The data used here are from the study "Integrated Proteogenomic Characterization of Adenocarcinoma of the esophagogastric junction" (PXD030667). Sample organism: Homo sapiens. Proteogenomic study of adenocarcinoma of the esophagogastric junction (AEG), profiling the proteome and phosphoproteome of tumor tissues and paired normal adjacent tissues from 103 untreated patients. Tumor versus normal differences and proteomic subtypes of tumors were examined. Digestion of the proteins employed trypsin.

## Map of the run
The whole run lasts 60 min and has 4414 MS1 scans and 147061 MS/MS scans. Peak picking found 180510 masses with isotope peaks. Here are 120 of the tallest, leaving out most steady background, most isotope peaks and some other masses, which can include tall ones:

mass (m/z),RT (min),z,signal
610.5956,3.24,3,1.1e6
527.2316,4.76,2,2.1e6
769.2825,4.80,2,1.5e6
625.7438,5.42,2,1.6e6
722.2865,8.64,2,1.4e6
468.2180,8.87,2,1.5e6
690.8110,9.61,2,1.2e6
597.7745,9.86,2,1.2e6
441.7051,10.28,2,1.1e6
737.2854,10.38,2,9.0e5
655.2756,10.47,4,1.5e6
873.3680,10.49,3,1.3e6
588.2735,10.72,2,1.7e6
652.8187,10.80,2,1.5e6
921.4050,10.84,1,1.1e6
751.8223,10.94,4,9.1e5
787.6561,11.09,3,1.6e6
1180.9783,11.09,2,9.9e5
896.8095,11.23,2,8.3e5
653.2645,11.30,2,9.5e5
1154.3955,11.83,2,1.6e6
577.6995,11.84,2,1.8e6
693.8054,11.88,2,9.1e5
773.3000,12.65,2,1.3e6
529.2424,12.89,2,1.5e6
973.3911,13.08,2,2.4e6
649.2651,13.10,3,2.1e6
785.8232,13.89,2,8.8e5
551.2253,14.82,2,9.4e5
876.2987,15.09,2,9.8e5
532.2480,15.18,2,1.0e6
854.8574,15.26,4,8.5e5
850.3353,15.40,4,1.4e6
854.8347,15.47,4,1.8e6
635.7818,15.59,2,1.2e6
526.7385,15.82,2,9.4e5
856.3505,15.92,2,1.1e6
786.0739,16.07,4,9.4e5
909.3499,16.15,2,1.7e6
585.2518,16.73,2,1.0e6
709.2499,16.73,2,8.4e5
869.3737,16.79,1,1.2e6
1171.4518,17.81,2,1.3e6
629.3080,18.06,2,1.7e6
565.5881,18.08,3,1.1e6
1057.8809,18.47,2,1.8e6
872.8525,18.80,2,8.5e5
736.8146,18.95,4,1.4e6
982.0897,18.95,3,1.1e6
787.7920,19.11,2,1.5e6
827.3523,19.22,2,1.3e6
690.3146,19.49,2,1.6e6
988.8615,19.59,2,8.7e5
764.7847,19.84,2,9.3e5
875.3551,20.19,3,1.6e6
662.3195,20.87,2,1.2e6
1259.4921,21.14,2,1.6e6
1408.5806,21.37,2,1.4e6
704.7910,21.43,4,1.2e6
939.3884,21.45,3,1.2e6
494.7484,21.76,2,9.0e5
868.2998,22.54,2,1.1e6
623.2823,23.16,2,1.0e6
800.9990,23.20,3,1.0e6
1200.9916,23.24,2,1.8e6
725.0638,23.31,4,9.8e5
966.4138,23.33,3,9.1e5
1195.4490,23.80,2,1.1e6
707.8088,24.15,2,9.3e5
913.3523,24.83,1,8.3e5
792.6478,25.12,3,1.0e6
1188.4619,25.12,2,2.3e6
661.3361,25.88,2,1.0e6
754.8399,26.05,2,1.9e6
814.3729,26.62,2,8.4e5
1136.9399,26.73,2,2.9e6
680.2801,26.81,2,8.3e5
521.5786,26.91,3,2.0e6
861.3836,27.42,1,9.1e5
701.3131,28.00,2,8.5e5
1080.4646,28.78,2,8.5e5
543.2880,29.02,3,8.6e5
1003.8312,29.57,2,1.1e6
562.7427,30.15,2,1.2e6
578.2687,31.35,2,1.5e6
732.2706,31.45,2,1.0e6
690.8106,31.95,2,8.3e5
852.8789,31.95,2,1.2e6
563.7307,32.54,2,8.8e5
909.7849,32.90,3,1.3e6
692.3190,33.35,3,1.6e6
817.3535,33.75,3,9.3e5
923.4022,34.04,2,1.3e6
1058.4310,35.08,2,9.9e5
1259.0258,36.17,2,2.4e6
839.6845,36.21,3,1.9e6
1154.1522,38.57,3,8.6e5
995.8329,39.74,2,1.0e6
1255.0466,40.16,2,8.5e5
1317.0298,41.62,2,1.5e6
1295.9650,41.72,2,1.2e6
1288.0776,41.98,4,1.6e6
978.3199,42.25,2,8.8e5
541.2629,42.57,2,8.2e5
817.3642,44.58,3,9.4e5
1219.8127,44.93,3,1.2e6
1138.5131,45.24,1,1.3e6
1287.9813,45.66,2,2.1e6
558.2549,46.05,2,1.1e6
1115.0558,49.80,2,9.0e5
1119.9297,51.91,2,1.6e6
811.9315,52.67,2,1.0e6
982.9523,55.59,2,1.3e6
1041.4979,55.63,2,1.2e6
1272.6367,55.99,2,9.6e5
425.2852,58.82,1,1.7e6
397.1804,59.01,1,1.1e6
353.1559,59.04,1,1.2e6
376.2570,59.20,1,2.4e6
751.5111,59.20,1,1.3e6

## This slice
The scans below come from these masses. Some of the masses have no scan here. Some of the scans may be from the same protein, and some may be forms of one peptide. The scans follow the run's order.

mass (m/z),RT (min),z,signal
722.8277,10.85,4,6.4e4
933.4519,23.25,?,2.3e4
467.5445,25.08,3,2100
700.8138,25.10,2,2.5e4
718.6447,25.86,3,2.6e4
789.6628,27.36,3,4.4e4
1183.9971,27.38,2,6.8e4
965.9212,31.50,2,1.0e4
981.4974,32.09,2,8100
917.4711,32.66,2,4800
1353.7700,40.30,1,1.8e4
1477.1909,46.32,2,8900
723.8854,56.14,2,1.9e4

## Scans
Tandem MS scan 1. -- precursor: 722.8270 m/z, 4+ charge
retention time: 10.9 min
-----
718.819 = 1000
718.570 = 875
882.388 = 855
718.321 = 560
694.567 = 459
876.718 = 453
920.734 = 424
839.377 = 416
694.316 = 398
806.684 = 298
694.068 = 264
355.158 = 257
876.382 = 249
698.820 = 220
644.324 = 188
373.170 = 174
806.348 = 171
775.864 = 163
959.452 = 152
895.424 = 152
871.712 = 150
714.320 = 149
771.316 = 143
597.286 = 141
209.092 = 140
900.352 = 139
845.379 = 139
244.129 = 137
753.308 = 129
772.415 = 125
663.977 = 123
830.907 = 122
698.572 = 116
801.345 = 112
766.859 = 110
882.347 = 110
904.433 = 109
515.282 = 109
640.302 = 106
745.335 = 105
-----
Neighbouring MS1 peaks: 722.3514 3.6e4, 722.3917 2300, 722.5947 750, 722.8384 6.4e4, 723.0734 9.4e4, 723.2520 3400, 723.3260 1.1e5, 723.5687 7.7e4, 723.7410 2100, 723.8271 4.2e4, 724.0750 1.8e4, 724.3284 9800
Candidate: QPQPS(ph)PAEGRAVTNEPEEEELATLSE - 10%; QPQPSPAEGRAVTNEPEEEELATLS(ph)E - 10%; QPQPSPAEGRAVTNEPEEEELAT(ph)LSE - 5%
Fragment ions, taking the likeliest candidate:
b2-NH3 209.092
p-H2O^4 718.321
p-NH3^4 718.570
p-NH3^4 iso1 718.819

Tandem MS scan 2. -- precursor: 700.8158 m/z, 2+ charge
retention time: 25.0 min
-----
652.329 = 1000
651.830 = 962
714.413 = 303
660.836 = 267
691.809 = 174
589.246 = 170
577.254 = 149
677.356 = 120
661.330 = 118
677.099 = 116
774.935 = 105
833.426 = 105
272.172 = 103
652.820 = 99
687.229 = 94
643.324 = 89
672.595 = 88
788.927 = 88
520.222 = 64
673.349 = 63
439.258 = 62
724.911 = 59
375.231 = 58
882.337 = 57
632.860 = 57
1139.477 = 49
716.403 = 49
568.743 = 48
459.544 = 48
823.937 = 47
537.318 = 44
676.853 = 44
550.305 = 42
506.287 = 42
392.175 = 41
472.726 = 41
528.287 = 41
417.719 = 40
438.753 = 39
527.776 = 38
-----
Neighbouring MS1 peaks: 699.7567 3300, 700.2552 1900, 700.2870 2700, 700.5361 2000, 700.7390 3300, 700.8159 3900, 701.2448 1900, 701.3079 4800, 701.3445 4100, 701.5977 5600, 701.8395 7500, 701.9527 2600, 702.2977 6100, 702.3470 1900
Candidate: (pyro)-QHRDS(ph)PEILSR - 99%
Fragment ions:
y3 375.231
y6 714.413
b4 520.222
b5 687.229
b9 1139.477
y9-H3PO4^2 527.776
b5-H3PO4 589.246
p-H3PO4^2 651.830
p-H2O^2 691.809
p-H3PO4^2 iso1 652.329

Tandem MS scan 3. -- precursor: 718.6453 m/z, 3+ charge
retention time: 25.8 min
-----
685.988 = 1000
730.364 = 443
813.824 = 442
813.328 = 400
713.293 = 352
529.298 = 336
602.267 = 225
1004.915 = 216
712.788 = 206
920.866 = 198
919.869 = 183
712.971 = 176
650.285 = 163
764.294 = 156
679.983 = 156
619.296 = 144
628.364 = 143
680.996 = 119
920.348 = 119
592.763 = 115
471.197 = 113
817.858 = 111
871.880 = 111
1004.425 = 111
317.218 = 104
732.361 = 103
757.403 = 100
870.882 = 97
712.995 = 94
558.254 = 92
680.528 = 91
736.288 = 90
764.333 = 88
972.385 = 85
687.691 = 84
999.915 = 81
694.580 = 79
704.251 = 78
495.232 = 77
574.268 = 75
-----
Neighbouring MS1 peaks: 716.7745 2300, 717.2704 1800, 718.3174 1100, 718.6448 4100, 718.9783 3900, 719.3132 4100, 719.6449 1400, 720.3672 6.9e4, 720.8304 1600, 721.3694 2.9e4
Candidate: RDC(cam)AVKPC(cam)QS(ph)DEVPDGIK - 99%
Fragment ions:
y3 317.218
y5 529.298
y6 628.364
y7 757.403
y12^2 712.788
b5 602.267
b6 730.364
b9^2 558.254
b13^2 813.328
b17^2 1004.425
y14-NH3^2 817.858
b10-H3PO4^2 592.763
b11-H3PO4^2 650.285
b13-H3PO4^2 764.333
p-H3PO4^3 685.988
p-NH3^3 712.971
y12^2 iso1 713.293
b13^2 iso1 813.824

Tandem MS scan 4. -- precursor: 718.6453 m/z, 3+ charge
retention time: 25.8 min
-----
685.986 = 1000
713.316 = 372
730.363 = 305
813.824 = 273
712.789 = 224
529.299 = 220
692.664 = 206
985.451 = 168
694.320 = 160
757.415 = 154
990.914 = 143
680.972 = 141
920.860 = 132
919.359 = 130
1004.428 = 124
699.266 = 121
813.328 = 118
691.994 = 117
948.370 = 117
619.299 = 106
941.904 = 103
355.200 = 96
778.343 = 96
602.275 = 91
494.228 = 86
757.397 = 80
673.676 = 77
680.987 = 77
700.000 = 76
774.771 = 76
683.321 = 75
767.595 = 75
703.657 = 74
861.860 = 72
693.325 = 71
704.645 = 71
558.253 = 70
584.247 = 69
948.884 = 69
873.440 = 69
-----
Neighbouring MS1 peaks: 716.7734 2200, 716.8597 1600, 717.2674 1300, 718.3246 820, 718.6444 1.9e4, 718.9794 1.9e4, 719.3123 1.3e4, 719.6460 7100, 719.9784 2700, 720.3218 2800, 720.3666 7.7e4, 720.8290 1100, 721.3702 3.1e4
Same precursor as scan 3 and at about the same time. Recurring here: scan 3's b5, b6, b9^2, b13^2, b17^2, y5, y7 and y12^2.
Candidate: RDC(cam)AVKPC(cam)QS(ph)DEVPDGIK - 99%
Fragment ions:
y5 529.299
y7 757.415
y10^2 584.247
y12^2 712.789
y16^2 941.904
b5 602.275
b6 730.363
b8^2 494.228
b9^2 558.253
b11^2 699.266
b13^2 813.328
b14^2 861.860
b15^2 919.359
b17^2 1004.428
y17-NH3^2 990.914
p-H3PO4^3 685.986

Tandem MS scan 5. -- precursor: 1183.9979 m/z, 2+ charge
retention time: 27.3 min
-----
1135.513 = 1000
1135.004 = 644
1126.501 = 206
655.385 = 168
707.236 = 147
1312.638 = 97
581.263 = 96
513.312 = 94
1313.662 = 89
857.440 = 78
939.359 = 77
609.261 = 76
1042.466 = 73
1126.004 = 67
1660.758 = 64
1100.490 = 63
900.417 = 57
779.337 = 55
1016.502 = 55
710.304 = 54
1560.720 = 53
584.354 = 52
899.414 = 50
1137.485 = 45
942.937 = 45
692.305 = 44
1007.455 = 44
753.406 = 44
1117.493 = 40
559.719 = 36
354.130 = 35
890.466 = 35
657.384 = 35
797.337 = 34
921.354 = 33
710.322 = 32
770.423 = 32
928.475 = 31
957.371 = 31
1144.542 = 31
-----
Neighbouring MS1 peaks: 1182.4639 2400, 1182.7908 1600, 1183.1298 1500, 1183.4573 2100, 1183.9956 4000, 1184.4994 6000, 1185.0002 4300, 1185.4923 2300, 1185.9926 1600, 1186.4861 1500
Candidate: S(ph)VSESHTSC(cam)PAESASDAAPLQR - 90%; SVS(ph)ESHTSC(cam)PAESASDAAPLQR - 10%
Fragment ions, taking the likeliest candidate:
y4 513.312
y5 584.354
y6 655.385
y7 770.423
y8 857.440
y9 928.475
y11 1144.542
y13 1312.638
y16 1660.758
y17^2 899.414
y18^2 942.937
y19^2 1007.455
y21^2 1100.490
b6 707.236
y20-NH3^2 1042.466
b6-H3PO4 609.261
b7-H3PO4 710.304
b8-H3PO4 797.337
b9-H3PO4 957.371
p-H3PO4^2 1135.004
p-H3PO4^2 iso1 1135.513

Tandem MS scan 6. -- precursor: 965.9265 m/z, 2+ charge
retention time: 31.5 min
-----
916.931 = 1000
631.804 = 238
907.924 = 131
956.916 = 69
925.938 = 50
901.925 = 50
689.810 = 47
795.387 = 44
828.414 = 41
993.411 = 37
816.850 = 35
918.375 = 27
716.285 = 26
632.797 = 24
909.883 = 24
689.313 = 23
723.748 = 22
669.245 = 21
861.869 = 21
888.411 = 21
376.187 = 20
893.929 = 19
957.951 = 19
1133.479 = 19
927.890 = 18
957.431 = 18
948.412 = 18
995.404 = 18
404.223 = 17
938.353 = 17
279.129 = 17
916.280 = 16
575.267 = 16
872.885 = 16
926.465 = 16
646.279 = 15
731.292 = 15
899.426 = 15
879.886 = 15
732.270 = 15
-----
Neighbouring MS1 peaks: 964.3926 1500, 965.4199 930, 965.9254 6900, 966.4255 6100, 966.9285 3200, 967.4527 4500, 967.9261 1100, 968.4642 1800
Candidate: S(ph)SSLVDIREEETEGGSR - 40%; SSS(ph)LVDIREEETEGGSR - 35%; SS(ph)SLVDIREEETEGGSR - 15%
Fragment ions, taking the likeliest candidate:
y4 376.187
y9 993.411
y10^2 575.267
y11^2 631.804
y12^2 689.313
y14^2 795.387
b6 669.245
p-H3PO4^2 916.931
p-H2O^2 956.916

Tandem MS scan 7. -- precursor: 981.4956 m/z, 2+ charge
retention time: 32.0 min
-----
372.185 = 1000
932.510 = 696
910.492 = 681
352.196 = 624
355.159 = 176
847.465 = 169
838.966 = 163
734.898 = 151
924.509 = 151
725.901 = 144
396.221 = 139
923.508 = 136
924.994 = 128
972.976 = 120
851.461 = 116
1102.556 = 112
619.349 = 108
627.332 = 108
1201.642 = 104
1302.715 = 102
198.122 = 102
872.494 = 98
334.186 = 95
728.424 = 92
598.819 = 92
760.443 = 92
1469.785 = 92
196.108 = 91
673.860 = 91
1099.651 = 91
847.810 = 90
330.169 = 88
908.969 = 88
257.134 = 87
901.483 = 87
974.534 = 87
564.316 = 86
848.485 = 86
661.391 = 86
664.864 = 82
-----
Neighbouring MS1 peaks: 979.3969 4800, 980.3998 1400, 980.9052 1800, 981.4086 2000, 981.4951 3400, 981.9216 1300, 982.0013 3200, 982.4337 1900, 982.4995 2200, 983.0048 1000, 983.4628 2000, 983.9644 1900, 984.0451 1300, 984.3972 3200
Candidate: TS(ph)PKPAVVETVTTAKPQQ - 75%; T(ph)SPKPAVVETVTTAKPQQ - 15%
Fragment ions, taking the likeliest candidate:
y3 372.185
y8 872.494
y10 1102.556
y11 1201.642
y14^2 734.898
y16^2 847.465
y3-NH3 355.159
y14-H2O^2 725.901
y16-NH3^2 838.966
b4-H3PO4 396.221
b6-H3PO4 564.316
p-H3PO4^2 932.510
p-NH3^2 972.976

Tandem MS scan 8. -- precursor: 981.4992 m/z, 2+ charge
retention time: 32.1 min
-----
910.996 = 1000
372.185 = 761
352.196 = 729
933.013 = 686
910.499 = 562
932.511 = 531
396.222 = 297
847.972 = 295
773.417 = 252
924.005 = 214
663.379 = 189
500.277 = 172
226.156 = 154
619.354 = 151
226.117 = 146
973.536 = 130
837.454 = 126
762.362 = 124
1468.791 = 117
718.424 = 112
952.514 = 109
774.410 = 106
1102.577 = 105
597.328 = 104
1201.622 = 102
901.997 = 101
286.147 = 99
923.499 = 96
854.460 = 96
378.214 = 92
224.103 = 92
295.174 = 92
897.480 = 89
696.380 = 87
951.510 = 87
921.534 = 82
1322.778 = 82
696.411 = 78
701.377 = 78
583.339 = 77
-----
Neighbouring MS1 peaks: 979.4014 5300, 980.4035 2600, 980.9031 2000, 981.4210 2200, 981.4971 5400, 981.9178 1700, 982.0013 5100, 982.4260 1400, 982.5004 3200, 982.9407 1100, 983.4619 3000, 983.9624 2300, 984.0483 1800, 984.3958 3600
Candidate: TS(ph)PKPAVVETVTTAKPQQ - 65%; T(ph)SPKPAVVETVTTAKPQQ - 25%
Fragment ions, taking the likeliest candidate:
y3 372.185
y4 500.277
y7 773.417
y9 973.536
y10 1102.577
y11 1201.622
y14 1468.791
y8-H2O 854.460
b4-H3PO4 396.222
b7-H3PO4 663.379
p-H3PO4^2 932.511
p-H3PO4^2 iso1 933.013

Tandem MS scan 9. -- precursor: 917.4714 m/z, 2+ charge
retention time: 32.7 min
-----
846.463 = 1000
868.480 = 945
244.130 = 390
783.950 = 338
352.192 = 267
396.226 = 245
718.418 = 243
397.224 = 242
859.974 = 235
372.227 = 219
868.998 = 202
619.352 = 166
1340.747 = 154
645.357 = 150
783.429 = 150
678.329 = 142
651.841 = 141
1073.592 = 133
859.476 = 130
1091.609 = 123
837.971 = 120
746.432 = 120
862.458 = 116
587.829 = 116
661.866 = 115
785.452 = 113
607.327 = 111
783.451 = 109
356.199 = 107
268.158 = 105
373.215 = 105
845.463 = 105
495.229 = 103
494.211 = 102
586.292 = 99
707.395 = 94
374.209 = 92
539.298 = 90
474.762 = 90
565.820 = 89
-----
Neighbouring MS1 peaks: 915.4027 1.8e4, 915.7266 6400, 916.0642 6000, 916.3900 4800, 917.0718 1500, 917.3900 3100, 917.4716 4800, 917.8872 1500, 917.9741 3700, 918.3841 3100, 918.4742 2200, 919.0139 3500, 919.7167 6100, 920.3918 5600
Candidate: TS(ph)PKPAVVETVTTAKPQ - 80%; T(ph)SPKPAVVETVTTAKPQ - 5%
Fragment ions, taking the likeliest candidate:
y2 244.130
y3 372.227
y6 645.357
y8 845.463
y10 1073.592
y13 1340.747
y15^2 783.451
y13-H2O^2 661.866
b4-H3PO4 396.226
b11-H3PO4 1091.609
b11-H2O^2 586.292
p-H3PO4^2 868.480

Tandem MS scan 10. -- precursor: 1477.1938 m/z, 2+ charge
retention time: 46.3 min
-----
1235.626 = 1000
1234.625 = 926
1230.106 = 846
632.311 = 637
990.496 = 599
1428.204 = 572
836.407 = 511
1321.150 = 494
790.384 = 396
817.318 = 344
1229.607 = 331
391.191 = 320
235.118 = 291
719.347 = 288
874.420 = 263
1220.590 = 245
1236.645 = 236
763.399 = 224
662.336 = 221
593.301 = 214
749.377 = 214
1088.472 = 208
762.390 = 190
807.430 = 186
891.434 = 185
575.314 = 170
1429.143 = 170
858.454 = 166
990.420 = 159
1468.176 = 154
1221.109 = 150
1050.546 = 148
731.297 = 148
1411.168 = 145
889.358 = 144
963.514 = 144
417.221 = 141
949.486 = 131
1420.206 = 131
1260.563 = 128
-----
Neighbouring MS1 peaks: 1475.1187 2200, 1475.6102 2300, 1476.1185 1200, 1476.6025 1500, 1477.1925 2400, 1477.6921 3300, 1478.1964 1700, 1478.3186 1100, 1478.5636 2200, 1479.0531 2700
Candidate: SQS(ph)LPHSATVTLGGTSDPSTLSSSALSER - 50%; S(ph)QSLPHSATVTLGGTSDPSTLSSSALSER - 45%
Fragment ions, taking the likeliest candidate:
y3 391.191
y5 575.314
y6 662.336
y7 749.377
y8 836.407
y9 949.486
y10 1050.546
y12 1234.625
y25^2 1229.607
b7 817.318
b10 1088.472
y18-NH3^2 874.420
y25-H2O^2 1220.590
b6-H3PO4 632.311
b7-H3PO4 719.347
b8-H3PO4 790.384
b9-H3PO4 891.434
b10-H3PO4 990.496
p-H3PO4^2 1428.204
p-H2O^2 1468.176
internal PH 235.118
internal PHSATV 593.301
y25^2 iso1 1230.106
y12 iso1 1235.626

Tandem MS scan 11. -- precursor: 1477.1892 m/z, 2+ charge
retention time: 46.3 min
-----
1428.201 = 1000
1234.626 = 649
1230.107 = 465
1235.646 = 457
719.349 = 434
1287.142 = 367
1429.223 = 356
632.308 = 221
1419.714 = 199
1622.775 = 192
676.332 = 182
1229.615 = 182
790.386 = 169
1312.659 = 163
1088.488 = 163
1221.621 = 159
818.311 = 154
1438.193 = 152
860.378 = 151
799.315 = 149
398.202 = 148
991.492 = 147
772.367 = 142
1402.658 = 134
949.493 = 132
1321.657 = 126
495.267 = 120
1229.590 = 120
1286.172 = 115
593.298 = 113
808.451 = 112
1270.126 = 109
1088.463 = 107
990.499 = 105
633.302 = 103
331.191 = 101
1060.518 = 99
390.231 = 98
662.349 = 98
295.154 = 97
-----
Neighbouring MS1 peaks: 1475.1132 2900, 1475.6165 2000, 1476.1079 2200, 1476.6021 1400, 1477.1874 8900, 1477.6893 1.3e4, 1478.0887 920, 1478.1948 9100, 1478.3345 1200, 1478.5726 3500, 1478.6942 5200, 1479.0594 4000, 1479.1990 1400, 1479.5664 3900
Candidate: S(ph)QSLPHSATVTLGGTSDPSTLSSSALSER - 65%; SQS(ph)LPHSATVTLGGTSDPSTLSSSALSER - 25%
Fragment ions, taking the likeliest candidate:
y6 662.349
y9 949.493
y12 1234.626
y25^2 1229.615
y26^2 1286.172
b10 1088.488
b17^2 860.378
y22-NH3^2 1060.518
b4-H3PO4 398.202
b6-H3PO4 632.308
b7-H3PO4 719.349
b7-H2O 799.315
b8-H3PO4 790.386
b10-H3PO4 990.499
b15-H3PO4 1419.714
p-H3PO4^2 1428.201
y25^2 iso1 1230.107

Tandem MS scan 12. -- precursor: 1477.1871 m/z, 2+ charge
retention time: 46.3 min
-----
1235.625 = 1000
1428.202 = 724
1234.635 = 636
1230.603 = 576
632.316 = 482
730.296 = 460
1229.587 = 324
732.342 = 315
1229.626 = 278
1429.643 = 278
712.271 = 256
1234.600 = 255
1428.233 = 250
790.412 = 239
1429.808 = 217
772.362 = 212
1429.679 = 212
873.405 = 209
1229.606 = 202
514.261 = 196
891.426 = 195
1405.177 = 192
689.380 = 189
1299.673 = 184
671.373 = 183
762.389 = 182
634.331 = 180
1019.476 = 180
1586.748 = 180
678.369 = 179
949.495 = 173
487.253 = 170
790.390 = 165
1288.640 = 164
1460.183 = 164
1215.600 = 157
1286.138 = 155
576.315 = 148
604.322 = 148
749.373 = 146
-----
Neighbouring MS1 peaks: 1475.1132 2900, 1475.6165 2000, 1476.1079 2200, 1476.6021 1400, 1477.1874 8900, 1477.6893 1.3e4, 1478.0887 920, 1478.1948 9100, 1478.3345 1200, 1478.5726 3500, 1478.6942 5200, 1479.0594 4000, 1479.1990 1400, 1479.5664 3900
Candidate: S(ph)QSLPHSATVTLGGTSDPSTLSSSALSER - 60%; SQS(ph)LPHSATVTLGGTSDPSTLSSSALSER - 25%
Fragment ions, taking the likeliest candidate:
y7 749.373
y9 949.495
y12 1234.635
y25^2 1229.606
y26^2 1286.138
b6 730.296
y4-NH3 487.253
y7-NH3 732.342
b6-H3PO4 632.316
b6-H2O 712.271
b8-H3PO4 790.390
b9-H3PO4 891.426
b16-H2O 1586.748
p-H3PO4^2 1428.202

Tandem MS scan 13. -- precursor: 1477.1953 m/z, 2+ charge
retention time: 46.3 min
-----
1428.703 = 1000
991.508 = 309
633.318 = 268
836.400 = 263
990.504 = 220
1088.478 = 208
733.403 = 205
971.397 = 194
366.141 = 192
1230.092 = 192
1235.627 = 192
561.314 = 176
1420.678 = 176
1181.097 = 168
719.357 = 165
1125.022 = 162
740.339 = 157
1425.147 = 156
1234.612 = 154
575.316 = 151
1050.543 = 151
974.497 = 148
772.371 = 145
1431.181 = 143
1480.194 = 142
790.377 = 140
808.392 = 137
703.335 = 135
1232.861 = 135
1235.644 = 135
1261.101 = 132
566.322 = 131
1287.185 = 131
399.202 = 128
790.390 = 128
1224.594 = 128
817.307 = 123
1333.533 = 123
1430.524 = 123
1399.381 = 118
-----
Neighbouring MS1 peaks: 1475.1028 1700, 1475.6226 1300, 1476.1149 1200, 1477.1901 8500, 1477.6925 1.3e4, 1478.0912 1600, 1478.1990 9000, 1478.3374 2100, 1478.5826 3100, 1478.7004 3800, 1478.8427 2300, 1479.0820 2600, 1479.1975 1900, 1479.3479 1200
Candidate: S(ph)QSLPHSATVTLGGTSDPSTLSSSALSER - 40%; SQS(ph)LPHSATVTLGGTSDPSTLSSSALSER - 20%; SQSLPHS(ph)ATVTLGGTSDPSTLSSSALSER - 15%; SQSLPHSATVTLGGTS(ph)DPSTLSSSALSER - 5%
Fragment ions, taking the likeliest candidate:
y5 575.316
y8 836.400
y10 1050.543
y12 1234.612
y24^2 1181.097
b10 1088.478
y20-NH3^2 974.497
b7-H3PO4 719.357
b8-H3PO4 790.390
b9-H2O 971.397
b10-H3PO4 990.504

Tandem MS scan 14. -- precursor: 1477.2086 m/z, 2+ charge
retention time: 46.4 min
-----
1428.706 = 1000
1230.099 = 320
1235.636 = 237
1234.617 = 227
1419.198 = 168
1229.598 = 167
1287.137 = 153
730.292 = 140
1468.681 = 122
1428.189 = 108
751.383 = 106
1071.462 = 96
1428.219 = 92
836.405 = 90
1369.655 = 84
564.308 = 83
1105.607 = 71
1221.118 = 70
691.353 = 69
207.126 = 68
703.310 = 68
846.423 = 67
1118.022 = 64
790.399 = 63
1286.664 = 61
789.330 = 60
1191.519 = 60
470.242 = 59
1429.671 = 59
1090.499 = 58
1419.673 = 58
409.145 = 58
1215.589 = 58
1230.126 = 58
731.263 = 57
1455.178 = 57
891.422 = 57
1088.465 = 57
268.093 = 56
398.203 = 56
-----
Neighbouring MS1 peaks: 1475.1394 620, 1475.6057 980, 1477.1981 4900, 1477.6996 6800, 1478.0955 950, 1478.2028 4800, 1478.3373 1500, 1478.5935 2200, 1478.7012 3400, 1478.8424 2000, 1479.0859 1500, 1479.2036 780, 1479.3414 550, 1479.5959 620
Candidate: S(ph)QSLPHSATVTLGGTSDPSTLSSSALSER - 60%; SQS(ph)LPHSATVTLGGTSDPSTLSSSALSER - 25%
Fragment ions, taking the likeliest candidate:
y8 836.405
y12 1234.617
y25^2 1229.598
b6 730.292
b10 1088.465
b4-H3PO4 398.203
b9-H3PO4 891.422
p-H3PO4^2 1428.189
p-NH3^2 1468.681
y25^2 iso1 1230.099

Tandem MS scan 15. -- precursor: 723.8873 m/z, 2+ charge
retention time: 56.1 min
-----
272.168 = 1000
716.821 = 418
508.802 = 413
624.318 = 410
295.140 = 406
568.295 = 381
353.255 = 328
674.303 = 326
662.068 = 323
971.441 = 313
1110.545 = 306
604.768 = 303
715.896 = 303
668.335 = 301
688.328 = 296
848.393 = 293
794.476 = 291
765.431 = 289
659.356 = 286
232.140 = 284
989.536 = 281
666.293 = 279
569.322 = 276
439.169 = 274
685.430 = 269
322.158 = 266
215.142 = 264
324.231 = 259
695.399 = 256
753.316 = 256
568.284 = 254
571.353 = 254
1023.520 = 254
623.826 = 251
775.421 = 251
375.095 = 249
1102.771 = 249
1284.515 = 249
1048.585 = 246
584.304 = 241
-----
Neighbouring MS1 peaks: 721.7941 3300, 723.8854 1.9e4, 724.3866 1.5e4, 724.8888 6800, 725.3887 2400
Candidate: LSLPGLLSQVS(ph)PR - 90%
Fragment ions:
y2 272.168
y3 439.169
y5 666.293
y6 753.316
y11^2 623.826
y7-H2O 848.393

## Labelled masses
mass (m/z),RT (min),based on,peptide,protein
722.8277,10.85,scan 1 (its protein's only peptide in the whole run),QPQPS(ph)PAEGRAVTNEPEEEELATLSE (only a guess),"MARS1, if the peptide is right (rests on one peptide)"
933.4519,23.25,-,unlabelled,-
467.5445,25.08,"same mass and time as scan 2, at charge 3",(pyro)-QHRDS(ph)PEILSR,ALS2
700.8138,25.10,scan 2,(pyro)-QHRDS(ph)PEILSR,ALS2
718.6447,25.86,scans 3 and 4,RDC(cam)AVKPC(cam)QS(ph)DEVPDGIK,ERO1A
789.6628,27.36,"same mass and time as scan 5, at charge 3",S(ph)VSESHTSC(cam)PAESASDAAPLQR (site uncertain),TBC1D22A
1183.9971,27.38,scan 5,S(ph)VSESHTSC(cam)PAESASDAAPLQR (site uncertain),TBC1D22A
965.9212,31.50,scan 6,S(ph)SSLVDIREEETEGGSR (site uncertain),ALS2
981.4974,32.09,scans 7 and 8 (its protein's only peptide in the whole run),TS(ph)PKPAVVETVTTAKPQQ (site uncertain),MARS1 (rests on one peptide)
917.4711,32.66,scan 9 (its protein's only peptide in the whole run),TS(ph)PKPAVVETVTTAKPQ (site uncertain),MARS1 (rests on one peptide)
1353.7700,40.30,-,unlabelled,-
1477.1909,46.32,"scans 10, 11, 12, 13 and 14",S(ph)QSLPHSATVTLGGTSDPSTLSSSALSER (site uncertain),TBC1D22A
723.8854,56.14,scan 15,LSLPGLLSQVS(ph)PR,ALS2

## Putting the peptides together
- Scans 2, 6 and 15: 3 peptides of Alsin (ALS2, Q96Q42). These scans cover residues 464-480, 482-494 and 1331-1341 of its 1657 residues.
- Scans 5, 10, 11, 12 and 14: 2 peptides of TBC1 domain family member 22A (TBC1D22A, Q8WUA7). These scans cover residues 143-193 of its 517 residues. Scan 13 may belong here too.
- Scans 7, 8 and 9: 2 peptides of Methionine--tRNA ligase, cytoplasmic (MARS1, P56192). These scans cover residues 824-841 of its 900 residues. Scan 1 may belong here too.